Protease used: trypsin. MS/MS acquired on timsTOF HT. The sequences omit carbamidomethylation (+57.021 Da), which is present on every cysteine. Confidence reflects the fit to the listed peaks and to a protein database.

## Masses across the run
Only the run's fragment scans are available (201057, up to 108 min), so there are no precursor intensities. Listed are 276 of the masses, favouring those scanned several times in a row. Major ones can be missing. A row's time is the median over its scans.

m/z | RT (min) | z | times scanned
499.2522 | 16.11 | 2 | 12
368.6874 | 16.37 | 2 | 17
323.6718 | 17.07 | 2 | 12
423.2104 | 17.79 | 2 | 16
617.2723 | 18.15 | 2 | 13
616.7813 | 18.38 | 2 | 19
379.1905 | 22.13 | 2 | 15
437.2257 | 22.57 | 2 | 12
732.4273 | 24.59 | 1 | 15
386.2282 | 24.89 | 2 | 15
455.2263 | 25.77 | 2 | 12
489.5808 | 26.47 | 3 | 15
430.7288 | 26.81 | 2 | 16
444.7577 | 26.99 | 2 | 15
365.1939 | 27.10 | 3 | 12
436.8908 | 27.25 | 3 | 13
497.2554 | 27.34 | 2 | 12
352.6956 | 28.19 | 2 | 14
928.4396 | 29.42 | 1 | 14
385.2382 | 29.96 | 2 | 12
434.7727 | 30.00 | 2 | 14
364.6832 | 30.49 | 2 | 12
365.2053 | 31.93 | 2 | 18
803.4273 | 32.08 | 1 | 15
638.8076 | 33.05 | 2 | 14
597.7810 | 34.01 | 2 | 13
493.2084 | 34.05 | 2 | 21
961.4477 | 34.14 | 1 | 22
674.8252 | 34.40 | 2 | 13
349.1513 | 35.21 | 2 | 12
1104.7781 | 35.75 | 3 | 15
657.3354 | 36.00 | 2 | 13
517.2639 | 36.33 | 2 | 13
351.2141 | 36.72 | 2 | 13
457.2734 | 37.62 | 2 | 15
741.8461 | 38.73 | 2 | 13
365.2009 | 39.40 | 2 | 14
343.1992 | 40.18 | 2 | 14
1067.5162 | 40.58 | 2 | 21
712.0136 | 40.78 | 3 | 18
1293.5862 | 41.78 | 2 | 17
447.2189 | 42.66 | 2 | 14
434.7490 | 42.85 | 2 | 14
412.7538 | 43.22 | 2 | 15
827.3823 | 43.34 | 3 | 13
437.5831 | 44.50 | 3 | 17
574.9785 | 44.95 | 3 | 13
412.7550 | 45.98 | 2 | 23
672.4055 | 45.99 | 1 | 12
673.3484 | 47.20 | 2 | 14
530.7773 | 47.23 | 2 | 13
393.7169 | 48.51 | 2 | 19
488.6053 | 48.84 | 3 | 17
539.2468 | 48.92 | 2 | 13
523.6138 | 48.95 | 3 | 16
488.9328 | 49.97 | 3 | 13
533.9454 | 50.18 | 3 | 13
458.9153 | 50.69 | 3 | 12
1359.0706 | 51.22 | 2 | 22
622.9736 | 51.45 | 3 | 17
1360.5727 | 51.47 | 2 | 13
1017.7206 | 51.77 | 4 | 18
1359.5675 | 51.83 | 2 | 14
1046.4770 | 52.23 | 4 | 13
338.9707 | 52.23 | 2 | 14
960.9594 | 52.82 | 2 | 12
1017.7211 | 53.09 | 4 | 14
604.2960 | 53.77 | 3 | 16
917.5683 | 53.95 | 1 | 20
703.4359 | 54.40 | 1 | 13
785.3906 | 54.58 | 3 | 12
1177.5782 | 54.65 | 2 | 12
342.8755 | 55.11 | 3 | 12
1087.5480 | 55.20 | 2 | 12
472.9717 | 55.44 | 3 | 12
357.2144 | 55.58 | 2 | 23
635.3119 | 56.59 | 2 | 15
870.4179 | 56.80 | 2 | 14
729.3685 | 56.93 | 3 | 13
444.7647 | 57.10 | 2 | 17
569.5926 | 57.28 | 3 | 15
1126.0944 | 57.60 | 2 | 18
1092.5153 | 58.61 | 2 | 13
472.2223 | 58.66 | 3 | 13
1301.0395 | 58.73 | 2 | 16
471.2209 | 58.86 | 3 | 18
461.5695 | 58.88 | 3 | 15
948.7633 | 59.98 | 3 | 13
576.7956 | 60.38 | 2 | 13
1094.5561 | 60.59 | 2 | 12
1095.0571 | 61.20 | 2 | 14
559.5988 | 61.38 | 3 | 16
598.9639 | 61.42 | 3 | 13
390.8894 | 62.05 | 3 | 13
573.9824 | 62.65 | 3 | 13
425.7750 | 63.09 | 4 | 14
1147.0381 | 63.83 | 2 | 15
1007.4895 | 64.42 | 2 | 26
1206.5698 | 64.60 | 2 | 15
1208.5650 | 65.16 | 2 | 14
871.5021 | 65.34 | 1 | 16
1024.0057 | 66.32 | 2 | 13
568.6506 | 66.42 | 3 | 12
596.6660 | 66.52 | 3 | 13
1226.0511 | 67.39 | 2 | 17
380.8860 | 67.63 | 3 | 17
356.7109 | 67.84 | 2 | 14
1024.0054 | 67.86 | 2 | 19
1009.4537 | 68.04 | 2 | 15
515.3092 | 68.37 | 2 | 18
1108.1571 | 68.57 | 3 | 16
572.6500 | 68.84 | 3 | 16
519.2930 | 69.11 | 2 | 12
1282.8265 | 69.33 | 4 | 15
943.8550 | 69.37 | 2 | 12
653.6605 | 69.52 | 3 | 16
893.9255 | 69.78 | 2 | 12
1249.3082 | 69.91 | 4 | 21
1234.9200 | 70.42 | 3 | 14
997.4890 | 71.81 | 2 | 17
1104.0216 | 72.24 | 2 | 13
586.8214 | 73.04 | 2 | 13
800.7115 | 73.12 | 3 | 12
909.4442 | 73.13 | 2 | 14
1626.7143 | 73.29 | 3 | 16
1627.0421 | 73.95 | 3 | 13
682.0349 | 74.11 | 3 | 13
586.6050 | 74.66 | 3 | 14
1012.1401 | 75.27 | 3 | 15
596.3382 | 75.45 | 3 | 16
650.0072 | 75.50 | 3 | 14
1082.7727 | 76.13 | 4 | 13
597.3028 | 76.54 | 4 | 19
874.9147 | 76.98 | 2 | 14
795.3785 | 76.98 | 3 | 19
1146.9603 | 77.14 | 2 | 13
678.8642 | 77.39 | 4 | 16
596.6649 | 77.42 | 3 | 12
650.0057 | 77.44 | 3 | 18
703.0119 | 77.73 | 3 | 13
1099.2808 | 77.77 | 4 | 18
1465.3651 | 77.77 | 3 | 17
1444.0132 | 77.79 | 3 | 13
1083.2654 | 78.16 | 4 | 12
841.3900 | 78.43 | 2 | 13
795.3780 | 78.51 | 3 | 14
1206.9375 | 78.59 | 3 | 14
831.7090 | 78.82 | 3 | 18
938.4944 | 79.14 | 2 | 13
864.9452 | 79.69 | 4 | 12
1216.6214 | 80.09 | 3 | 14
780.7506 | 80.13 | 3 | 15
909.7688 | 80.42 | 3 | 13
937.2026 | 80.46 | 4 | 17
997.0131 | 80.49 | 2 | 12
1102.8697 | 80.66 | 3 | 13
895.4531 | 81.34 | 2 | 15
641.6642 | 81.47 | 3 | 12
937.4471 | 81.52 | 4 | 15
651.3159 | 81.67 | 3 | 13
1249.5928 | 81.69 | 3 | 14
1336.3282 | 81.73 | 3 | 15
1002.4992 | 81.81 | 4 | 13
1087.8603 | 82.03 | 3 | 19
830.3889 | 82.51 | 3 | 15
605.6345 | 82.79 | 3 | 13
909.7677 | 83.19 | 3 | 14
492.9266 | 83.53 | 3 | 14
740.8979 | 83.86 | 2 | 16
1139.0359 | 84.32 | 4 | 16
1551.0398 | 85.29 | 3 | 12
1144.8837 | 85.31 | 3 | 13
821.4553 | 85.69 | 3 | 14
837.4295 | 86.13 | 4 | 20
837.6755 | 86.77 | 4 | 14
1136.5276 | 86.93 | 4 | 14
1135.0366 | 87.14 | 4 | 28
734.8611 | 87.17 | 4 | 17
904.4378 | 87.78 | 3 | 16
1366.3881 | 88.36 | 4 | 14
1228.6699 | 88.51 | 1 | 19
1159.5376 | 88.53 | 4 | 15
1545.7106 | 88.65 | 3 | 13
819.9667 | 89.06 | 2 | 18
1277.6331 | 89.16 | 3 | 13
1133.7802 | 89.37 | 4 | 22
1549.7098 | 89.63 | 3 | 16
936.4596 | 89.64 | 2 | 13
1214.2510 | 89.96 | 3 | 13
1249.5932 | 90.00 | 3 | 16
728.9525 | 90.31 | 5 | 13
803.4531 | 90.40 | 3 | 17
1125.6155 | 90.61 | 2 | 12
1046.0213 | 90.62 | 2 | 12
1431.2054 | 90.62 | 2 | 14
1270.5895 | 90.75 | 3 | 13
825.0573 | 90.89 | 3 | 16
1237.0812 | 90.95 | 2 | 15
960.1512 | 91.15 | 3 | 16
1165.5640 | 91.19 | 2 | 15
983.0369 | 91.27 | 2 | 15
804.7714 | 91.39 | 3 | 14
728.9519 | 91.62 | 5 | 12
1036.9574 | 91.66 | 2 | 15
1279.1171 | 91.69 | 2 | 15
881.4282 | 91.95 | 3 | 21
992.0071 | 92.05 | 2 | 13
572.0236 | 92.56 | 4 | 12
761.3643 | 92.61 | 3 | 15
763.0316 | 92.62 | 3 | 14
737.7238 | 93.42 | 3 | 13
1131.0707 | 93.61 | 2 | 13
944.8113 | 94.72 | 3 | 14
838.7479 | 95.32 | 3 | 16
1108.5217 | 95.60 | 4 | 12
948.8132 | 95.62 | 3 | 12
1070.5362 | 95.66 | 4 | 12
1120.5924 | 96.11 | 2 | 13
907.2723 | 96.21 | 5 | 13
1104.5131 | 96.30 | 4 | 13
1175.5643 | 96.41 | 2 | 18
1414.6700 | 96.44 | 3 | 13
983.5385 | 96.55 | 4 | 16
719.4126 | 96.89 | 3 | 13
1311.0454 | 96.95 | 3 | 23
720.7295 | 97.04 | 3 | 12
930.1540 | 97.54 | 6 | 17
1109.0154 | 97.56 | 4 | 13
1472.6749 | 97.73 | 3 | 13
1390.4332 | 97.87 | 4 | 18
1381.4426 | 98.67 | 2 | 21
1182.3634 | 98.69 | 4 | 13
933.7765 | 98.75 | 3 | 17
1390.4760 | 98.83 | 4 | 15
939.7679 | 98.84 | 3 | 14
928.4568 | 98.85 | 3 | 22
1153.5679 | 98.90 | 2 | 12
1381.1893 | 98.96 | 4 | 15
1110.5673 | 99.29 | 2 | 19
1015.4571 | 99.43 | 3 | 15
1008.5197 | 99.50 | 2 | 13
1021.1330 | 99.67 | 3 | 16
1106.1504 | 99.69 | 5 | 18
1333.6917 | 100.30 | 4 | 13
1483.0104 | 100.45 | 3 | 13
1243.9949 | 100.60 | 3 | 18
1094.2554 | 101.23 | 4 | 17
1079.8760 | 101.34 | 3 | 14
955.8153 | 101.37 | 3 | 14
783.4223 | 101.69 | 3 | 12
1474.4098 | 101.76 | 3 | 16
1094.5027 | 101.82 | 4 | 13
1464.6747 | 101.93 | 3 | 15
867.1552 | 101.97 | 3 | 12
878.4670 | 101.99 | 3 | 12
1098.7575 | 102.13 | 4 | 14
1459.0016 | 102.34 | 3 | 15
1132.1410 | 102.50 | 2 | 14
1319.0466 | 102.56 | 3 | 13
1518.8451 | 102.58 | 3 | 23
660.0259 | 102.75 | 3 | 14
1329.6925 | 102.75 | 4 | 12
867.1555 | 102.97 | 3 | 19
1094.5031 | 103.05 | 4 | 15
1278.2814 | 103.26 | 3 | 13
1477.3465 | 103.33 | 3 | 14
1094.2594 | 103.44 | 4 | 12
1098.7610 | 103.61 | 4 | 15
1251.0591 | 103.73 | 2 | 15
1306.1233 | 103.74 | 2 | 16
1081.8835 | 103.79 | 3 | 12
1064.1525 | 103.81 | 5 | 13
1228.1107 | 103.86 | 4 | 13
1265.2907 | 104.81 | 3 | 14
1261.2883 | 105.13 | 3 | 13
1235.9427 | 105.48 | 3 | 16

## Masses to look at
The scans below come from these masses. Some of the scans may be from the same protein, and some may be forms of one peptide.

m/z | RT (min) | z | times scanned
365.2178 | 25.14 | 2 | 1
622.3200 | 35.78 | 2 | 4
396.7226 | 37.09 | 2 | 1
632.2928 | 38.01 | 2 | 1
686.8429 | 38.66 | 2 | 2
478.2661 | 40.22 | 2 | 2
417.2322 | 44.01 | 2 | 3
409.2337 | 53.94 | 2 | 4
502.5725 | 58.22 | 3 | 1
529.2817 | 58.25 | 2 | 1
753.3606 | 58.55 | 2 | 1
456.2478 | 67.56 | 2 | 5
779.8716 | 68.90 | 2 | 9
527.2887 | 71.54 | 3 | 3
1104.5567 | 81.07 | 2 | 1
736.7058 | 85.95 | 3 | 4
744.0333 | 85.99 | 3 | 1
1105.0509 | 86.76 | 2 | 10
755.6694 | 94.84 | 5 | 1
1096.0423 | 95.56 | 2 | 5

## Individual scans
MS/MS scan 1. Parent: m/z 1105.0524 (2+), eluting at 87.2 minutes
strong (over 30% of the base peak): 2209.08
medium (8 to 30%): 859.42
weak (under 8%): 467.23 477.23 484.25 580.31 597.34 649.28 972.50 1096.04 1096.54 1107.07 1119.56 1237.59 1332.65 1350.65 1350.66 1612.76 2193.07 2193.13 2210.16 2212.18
Candidates, best first: {"QQNLLGSYDAFLPIGDN(deam)NTK": "45%", "QQNLLGSYDAFLPIGDNN(deam)TK": "45%"}
The doubt is over which residue is modified.
Ions assigned, taking the likeliest candidate: 467.23 -> b4-NH3 | 477.23 -> y4 | 484.25 -> b4 | 580.31 -> b5-NH3 | 597.34 -> b5 | 649.28 -> y6 | 859.42 -> y8 | 972.50 -> y9 | 1096.04 -> prec-H2O++ | 1096.54 -> prec-NH3++ | 1119.56 -> y10 | 1237.59 -> b11 | 1332.65 -> b12-H2O | 1350.66 -> b12 | 1612.76 -> y15 | 2209.08 -> prec

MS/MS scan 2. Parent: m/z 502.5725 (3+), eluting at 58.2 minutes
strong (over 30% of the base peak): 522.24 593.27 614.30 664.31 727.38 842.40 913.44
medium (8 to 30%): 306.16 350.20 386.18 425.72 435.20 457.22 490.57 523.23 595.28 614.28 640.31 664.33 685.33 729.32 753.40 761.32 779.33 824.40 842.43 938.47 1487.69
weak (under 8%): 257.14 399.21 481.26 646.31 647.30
Candidates, best first: {"FHTLDIDAASEMR": "99%"}
Ions assigned: 257.14 -> a2 | 306.16 -> y2 | 386.18 -> b3 | 435.20 -> y3 | 457.22 -> b8++ | 481.26 -> b4-H2O | 522.24 -> y4 | 593.27 -> y5 | 614.30 -> b5 | 646.31 -> y6-H2O | 664.31 -> y6 | 727.38 -> b6 | 761.32 -> y7-H2O | 779.33 -> y7 | 824.40 -> b7-H2O | 842.40 -> b7 | 913.44 -> b8

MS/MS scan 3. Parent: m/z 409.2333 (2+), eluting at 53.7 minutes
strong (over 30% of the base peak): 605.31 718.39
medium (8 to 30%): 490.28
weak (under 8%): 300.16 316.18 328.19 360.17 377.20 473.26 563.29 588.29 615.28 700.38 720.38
Candidates, best first: {"VLDLAMR": "99%"}
Ions assigned: 300.16 -> internal-DLA | 328.19 -> b3 | 360.17 -> y3-NH3 | 377.20 -> y3 | 473.26 -> y4-NH3 | 490.28 -> y4 | 605.31 -> y5 | 700.38 -> y6-H2O | 718.39 -> y6

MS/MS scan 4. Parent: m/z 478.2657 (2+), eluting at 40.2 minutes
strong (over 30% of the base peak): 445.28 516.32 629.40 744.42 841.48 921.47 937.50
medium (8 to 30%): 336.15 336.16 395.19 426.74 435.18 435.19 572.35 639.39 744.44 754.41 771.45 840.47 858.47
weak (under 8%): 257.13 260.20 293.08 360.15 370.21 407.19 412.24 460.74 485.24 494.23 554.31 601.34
Candidates, best first: {"NPDLAGQIK": "99%"}
Ions assigned: 257.13 -> internal-AGQ | 260.20 -> y2 | 370.21 -> internal-LAGQ | 412.24 -> y8-H2O++ | 445.28 -> y4 | 516.32 -> y5 | 629.40 -> y6 | 744.42 -> y7 | 841.48 -> y8

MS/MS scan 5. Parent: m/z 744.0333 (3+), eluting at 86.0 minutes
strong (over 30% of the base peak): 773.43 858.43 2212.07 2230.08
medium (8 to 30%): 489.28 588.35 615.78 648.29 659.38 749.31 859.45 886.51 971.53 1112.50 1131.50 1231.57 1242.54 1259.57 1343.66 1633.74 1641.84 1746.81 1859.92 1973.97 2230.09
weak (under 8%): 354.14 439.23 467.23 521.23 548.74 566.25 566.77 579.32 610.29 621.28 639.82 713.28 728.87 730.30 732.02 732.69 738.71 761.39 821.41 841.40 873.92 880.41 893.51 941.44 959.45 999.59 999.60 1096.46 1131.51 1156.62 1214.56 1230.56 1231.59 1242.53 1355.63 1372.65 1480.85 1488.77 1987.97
Candidates, best first: {"QQNLLGSYDAFLPIGDNNTK plus a sodium ion in place of a proton (+21.982 Da), site not determined": "40%", "other": "60%"}
Ions assigned: 354.14 -> b3-NH3 | 467.23 -> b4-NH3 | 579.32 -> b5-H2O | 648.29 -> y6 | 761.39 -> y7 | 841.40 -> y8-NH3 | 858.43 -> y8 | 873.92 -> y16++ | 971.53 -> y9 | 1112.50 -> b10 | 1231.57 -> a11 | 1242.54 -> b11-NH3 | 1259.57 -> b11 | 1355.63 -> b12-NH3 | 1372.65 -> b12 | 1633.74 -> y15 | 1746.81 -> y16 | 1859.92 -> y17 | 1973.97 -> y18 | 2230.08 -> prec

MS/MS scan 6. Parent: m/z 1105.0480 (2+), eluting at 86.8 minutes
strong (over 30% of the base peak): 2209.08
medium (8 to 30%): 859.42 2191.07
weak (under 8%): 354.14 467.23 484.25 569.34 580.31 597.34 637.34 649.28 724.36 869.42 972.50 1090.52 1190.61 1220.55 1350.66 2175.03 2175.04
Candidates, best first: {"QQNLLGSYDAFLPIGDN(deam)NTK": "45%", "QQNLLGSYDAFLPIGDNN(deam)TK": "40%", "other": "15%"}
The doubt is over which residue is modified.
Ions assigned, taking the likeliest candidate: 354.14 -> b3-NH3 | 467.23 -> b4-NH3 | 484.25 -> b4 | 569.34 -> a5 | 580.31 -> b5-NH3 | 597.34 -> b5 | 637.34 -> b6-NH3 | 649.28 -> y6 | 724.36 -> b7-NH3 | 859.42 -> y8 | 972.50 -> y9 | 1090.52 -> b10 | 1190.61 -> y11 | 1220.55 -> b11-NH3 | 1350.66 -> b12 | 2209.08 -> prec

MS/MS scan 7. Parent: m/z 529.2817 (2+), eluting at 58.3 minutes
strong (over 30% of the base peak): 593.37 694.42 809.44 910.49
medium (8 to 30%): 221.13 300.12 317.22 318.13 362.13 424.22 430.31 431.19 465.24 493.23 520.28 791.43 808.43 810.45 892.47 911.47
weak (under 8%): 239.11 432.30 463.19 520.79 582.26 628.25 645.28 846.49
Candidates, best first: {"FTDTYLLGK": "99%"}
Ions assigned: 221.13 -> a2 | 317.22 -> y3 | 318.13 -> internal-TDT | 430.31 -> y4 | 493.23 -> internal-DTYL | 520.28 -> prec-H2O++ | 593.37 -> y5 | 628.25 -> b5 | 694.42 -> y6 | 791.43 -> y7-H2O | 809.44 -> y7 | 892.47 -> y8-H2O | 910.49 -> y8

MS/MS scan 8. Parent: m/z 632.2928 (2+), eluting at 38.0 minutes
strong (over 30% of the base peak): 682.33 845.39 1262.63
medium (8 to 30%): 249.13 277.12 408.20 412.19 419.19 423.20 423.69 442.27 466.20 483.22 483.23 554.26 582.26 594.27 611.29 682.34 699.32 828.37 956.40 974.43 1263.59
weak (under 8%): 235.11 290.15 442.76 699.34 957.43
Candidates, best first: {"AAFEYAQAHQQ": "99%"}
Ions assigned: 290.15 -> b3 | 408.20 -> internal-AQAH | 412.19 -> y3 | 419.19 -> b4 | 423.20 -> y7++ | 466.20 -> y4-NH3 | 483.23 -> y4 | 582.26 -> b5 | 594.27 -> y5-NH3 | 611.29 -> y5 | 682.33 -> y6 | 828.37 -> y7-NH3 | 845.39 -> y7 | 974.43 -> y8

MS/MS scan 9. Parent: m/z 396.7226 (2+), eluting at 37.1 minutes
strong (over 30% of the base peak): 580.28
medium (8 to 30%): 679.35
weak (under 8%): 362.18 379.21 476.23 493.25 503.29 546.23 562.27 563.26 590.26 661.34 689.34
Candidates, best first: {"LVSNFGR": "99%"}
Ions assigned: 362.18 -> y3-NH3 | 379.21 -> y3 | 476.23 -> y4-NH3 | 493.25 -> y4 | 562.27 -> y5-H2O | 563.26 -> y5-NH3 | 580.28 -> y5 | 661.34 -> y6-H2O | 679.35 -> y6

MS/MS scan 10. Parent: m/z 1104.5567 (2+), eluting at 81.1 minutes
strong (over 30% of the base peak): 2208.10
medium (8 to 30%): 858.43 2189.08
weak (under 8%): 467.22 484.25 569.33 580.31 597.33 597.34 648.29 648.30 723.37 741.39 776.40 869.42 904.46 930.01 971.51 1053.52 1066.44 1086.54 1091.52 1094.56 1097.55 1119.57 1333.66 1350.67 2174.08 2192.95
Candidates, best first: {"QQNLLGSYDAFLPIGDNNTK": "90%"}
Ions assigned: 467.22 -> b4-NH3 | 484.25 -> b4 | 580.31 -> b5-NH3 | 597.33 -> b5 | 648.30 -> y6 | 723.37 -> b7-H2O | 741.39 -> b7 | 858.43 -> y8 | 904.46 -> b8 | 971.51 -> y9 | 1333.66 -> b12-NH3 | 1350.67 -> b12 | 2208.10 -> prec

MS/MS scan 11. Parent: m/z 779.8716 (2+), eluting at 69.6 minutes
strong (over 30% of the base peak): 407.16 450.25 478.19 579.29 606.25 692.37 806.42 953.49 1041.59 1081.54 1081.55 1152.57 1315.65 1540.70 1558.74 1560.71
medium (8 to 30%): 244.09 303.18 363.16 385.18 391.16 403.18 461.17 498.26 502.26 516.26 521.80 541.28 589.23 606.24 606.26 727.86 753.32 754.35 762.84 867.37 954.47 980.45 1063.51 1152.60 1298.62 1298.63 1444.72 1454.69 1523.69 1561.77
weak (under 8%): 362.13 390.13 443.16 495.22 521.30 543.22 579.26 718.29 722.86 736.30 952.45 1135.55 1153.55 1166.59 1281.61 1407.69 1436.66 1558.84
Candidates, best first: no confident match

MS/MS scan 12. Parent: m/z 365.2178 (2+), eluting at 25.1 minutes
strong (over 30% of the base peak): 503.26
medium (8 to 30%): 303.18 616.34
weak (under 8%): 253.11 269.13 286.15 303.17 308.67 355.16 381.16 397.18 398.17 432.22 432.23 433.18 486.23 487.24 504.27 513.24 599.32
Candidates, best first: {"LLAEGAR": "90%"}
Ions assigned: 286.15 -> y3-NH3 | 303.18 -> y3 | 308.67 -> y6++ | 432.22 -> y4 | 486.23 -> y5-NH3 | 503.26 -> y5 | 599.32 -> y6-NH3 | 616.34 -> y6

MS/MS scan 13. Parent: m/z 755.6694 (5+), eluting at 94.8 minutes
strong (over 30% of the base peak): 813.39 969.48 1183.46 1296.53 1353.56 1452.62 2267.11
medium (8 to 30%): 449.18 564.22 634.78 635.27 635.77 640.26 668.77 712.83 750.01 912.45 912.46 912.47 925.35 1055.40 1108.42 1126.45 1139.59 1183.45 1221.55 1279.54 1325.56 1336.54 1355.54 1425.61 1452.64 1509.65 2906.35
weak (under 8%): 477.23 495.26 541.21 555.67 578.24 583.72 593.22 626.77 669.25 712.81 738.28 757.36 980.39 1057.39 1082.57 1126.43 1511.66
Candidates, best first: not identified
Part of the spectrum fits: DNGHQGEWMAGLGVGFNFGGSK/3 at m/z 755.67, with 495.26 -> y5 | 738.28 -> b7 | 813.39 -> y8 | 912.45 -> y9 | 969.48 -> y10 | 1055.40 -> b9 | 1082.57 -> y11 | 1139.59 -> y12 | 1183.46 -> b11 | 1353.56 -> b13 | 1452.64 -> b14 | 1509.65 -> b15

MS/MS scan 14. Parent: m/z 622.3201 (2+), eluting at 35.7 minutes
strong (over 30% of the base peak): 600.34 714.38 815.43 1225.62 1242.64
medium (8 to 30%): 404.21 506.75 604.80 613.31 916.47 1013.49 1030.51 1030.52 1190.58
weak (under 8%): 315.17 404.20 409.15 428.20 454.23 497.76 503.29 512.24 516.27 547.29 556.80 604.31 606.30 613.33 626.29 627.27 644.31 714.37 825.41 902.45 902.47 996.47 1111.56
Candidates, best first: {"GGVNTTNPVDAAK": "99%"}
Ions assigned: 315.17 -> internal-VNT | 404.21 -> y4 | 503.29 -> y5 | 506.75 -> y10-H2O++ | 512.24 -> b6-H2O | 600.34 -> y6 | 613.31 -> prec-H2O++ | 626.29 -> b7-H2O | 627.27 -> b7-NH3 | 644.31 -> b7 | 714.38 -> y7 | 815.43 -> y8 | 916.47 -> y9 | 1013.49 -> y10-NH3 | 1030.52 -> y10 | 1111.56 -> y11-H2O

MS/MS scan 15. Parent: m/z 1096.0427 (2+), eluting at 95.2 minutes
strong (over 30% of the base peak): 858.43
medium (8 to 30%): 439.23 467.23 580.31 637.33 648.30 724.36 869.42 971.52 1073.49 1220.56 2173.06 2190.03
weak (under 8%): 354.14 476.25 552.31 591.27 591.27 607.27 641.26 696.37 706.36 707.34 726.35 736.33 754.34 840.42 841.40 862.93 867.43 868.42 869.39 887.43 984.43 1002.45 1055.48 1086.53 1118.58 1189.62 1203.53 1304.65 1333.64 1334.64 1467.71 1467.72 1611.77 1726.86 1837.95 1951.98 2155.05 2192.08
Compared with scan 10, the neutral mass is about 17.03 Da lighter. The peaks in common include scan 10's y6, y8 and y9. Shifted by that mass: that scan's b4 to 467.23, b5 to 580.31, b7 to 724.36, b8 to 887.43, b12 to 1333.64.
Candidates, best first: {"(pyro)-QQNLLGSYDAFLPIGDNNTK": "99%"}
Ions assigned: 354.14 -> b3 | 439.23 -> a4 | 467.23 -> b4 | 476.25 -> y4 | 552.31 -> a5 | 580.31 -> b5 | 591.27 -> y5 | 637.33 -> b6 | 648.30 -> y6 | 696.37 -> a7 | 706.36 -> b7-H2O | 707.34 -> b7-NH3 | 724.36 -> b7 | 840.42 -> y8-H2O | 841.40 -> y8-NH3 | 858.43 -> y8 | 862.93 -> y16++ | 869.42 -> b8-H2O | 887.43 -> b8 | 971.52 -> y9 | 1002.45 -> b9 | 1055.48 -> b10-H2O | 1073.49 -> b10 | 1118.58 -> y10 | 1189.62 -> y11 | 1203.53 -> b11-NH3 | 1220.56 -> b11 | 1304.65 -> y12 | 1333.64 -> b12 | 1334.64 -> b12 M+1 | 1467.71 -> y13 | 1611.77 -> y15 | 1837.95 -> y17 | 1951.98 -> y18

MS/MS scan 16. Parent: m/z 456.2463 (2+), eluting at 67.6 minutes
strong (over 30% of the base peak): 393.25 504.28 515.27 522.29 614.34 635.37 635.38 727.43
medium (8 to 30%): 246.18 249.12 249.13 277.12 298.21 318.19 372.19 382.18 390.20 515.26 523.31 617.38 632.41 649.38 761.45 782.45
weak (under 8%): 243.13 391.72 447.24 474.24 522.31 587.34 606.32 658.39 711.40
Candidates, best first: {"EFLEFVK": "99%"}
Ions assigned: 243.13 -> internal-LE | 246.18 -> y2 | 249.13 -> a2 | 277.12 -> b2 | 318.19 -> y5++ | 372.19 -> b3-H2O | 390.20 -> b3 | 391.72 -> y6++ | 393.25 -> y3 | 447.24 -> prec-H2O++ | 504.28 -> y4-H2O | 522.29 -> y4 | 635.37 -> y5 | 782.45 -> y6

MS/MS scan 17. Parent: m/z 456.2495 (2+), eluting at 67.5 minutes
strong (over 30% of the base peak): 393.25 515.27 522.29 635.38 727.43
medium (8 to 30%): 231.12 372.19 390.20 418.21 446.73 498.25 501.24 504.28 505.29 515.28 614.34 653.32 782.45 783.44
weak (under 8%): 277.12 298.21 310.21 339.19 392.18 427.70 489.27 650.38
The same precursor as scan 16 and at about the same time. Recurring here: scan 16's b2, b3, y3, y4, y5 and y6.
Candidates, best first: {"EFLEFVK": "98%"}
Ions assigned: 277.12 -> b2 | 372.19 -> b3-H2O | 390.20 -> b3 | 393.25 -> y3 | 489.27 -> internal-LEFV | 501.24 -> b4-H2O | 504.28 -> y4-H2O | 522.29 -> y4 | 635.38 -> y5 | 782.45 -> y6

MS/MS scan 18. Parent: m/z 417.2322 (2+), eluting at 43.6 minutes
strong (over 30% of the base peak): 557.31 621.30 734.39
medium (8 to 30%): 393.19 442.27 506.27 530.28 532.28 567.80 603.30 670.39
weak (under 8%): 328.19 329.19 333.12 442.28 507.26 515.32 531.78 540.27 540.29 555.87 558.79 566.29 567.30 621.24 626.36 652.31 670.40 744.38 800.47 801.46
Compared with scan 3, the neutral mass is about 16.00 Da heavier. Recurring here: scan 3's b3. Moved by the same mass: that scan's y3 to 393.19, y4 to 506.27, y5 to 621.30, y6 to 734.39.
Candidates, best first: {"VLDLAM(ox)R": "98%"}
Ions assigned: 328.19 -> b3 | 329.19 -> y3-CH4SO | 393.19 -> y3 | 442.28 -> y4-CH4SO | 506.27 -> y4 | 557.31 -> y5-CH4SO | 621.30 -> y5 | 670.39 -> y6-CH4SO | 734.39 -> y6

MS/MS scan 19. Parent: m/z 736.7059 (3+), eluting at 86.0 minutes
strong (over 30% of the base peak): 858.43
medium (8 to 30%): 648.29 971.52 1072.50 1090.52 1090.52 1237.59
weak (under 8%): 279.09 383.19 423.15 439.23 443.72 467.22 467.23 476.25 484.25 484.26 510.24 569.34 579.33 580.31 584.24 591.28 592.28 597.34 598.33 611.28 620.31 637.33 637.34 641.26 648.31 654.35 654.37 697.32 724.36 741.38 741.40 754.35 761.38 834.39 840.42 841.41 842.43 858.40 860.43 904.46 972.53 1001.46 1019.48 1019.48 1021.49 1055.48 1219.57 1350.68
The same neutral mass as scan 10, in a different charge state, but 5 min later. Shared peaks include scan 10's b4, b5, b7, b8, b12, y6, y8 and y9.
Candidates, best first: {"QQNLLGSYDAFLPIGDNNTK": "99%"}
Ions assigned: 383.19 -> internal-PIGD | 423.15 -> internal-GSYD | 467.22 -> b4-NH3 | 476.25 -> y4 | 484.26 -> b4 | 569.34 -> a5 | 579.33 -> b5-H2O | 580.31 -> b5-NH3 | 591.28 -> y5 | 597.34 -> b5 | 611.28 -> internal-PIGDNN | 637.33 -> b6-NH3 | 648.29 -> y6 | 654.35 -> b6 | 724.36 -> b7-NH3 | 741.40 -> b7 | 761.38 -> y7 | 840.42 -> y8-H2O | 841.41 -> y8-NH3 | 858.43 -> y8 | 904.46 -> b8 | 971.52 -> y9 | 1001.46 -> b9-H2O | 1019.48 -> b9 | 1072.50 -> b10-H2O | 1090.52 -> b10 | 1219.57 -> b11-H2O | 1237.59 -> b11 | 1350.68 -> b12

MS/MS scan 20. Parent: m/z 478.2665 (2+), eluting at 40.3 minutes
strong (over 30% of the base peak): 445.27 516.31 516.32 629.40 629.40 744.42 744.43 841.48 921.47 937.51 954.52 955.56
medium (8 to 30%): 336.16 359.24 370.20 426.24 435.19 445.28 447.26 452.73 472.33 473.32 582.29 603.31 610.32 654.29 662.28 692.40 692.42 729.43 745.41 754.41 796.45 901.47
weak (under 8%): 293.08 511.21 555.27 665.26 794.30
The same precursor as scan 4 and at about the same time. The peaks in common include that scan's y4, y5, y6, y7 and y8.
Candidates, best first: {"NPDLAGQIK": "99%"}
Ions assigned: 445.27 -> y4 | 516.31 -> y5 | 582.29 -> internal-PDLAGQ | 629.40 -> y6 | 744.42 -> y7 | 841.48 -> y8

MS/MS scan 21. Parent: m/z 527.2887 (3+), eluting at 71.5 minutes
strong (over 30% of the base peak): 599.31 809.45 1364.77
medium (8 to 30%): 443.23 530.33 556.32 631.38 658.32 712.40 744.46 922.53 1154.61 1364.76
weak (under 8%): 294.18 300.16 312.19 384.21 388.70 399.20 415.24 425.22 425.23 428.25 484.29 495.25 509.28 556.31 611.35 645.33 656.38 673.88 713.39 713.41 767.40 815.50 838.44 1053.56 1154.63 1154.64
Candidates, best first: {"SGAPITMLPLDVTHK": "99%"}
Ions assigned: 300.16 -> y5++ | 312.19 -> internal-PIT | 443.23 -> internal-PITM | 484.29 -> y4 | 509.28 -> b6-H2O | 556.31 -> internal-PITML | 599.31 -> y5 | 658.32 -> b7 | 673.88 -> y12-H2O++ | 712.40 -> y6 | 809.45 -> y7 | 922.53 -> y8 | 1053.56 -> y9 | 1154.63 -> y10 | 1364.76 -> y12
Another precursor seems to contribute: GKLEPNQAITELLR/3 at m/z 527.97, with 428.25 -> b4 | 530.33 -> y4 | 631.38 -> y5 | 744.46 -> y6 | 767.40 -> b7 | 815.50 -> y7 | 838.44 -> b8

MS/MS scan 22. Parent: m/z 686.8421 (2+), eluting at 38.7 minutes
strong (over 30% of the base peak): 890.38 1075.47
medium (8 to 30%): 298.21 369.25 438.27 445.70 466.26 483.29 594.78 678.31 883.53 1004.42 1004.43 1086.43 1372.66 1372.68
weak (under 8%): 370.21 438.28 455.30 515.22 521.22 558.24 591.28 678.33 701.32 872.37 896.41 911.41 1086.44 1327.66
Candidates, best first: {"AIIANPN(deam)SSAEER": "98%"}
Ions assigned: 298.21 -> b3 | 369.25 -> b4 | 445.70 -> y8++ | 455.30 -> a5 | 466.26 -> b5-NH3 | 483.29 -> b5 | 591.28 -> y5 | 594.78 -> y11++ | 678.31 -> y6 | 678.33 -> prec-NH3++ | 872.37 -> y8-H2O | 890.38 -> y8 | 1004.43 -> y9 | 1075.47 -> y10

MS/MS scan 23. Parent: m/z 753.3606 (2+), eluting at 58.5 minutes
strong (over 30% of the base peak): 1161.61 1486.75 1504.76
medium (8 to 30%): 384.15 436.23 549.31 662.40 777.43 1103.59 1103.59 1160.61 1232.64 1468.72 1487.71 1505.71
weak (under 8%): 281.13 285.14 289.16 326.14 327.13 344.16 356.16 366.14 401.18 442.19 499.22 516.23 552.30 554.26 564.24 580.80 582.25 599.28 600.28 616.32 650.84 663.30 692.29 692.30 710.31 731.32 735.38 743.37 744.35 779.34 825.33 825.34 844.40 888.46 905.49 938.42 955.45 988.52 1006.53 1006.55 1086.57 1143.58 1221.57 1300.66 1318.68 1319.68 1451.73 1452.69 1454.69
Candidates, best first: {"FHTLDIDAASEMR": "60%", "other": "40%"}
Ions assigned: 285.14 -> b2 | 744.35 -> prec-H2O++ | 779.34 -> y7 | 1221.57 -> y11 | 1505.71 -> prec

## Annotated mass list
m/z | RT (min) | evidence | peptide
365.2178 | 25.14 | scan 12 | LLAEGAR
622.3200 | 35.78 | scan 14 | GGVNTTNPVDAAK
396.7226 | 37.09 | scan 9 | LVSNFGR
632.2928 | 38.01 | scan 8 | AAFEYAQAHQQ
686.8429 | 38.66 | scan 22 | AIIANPN(deam)SSAEER
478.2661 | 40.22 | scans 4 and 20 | NPDLAGQIK
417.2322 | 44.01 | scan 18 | VLDLAM(ox)R
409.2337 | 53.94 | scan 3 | VLDLAMR
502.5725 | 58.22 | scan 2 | FHTLDIDAASEMR
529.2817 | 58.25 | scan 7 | FTDTYLLGK
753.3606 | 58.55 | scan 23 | FHTLDIDAASEMR (uncertain)
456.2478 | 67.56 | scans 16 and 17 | EFLEFVK
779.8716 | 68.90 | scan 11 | unlabelled
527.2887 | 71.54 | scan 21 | SGAPITMLPLDVTHK
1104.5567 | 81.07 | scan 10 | QQNLLGSYDAFLPIGDNNTK
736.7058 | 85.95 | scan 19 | QQNLLGSYDAFLPIGDNNTK
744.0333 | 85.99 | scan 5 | QQNLLGSYDAFLPIGDNNTK + a sodium ion in place of a proton (+21.982 Da) (site open) (only a guess)
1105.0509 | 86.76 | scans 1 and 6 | QQNLLGSYDAFLPIGDN(deam)NTK (site uncertain)
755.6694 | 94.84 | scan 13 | unlabelled
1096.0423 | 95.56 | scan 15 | (pyro)-QQNLLGSYDAFLPIGDNNTK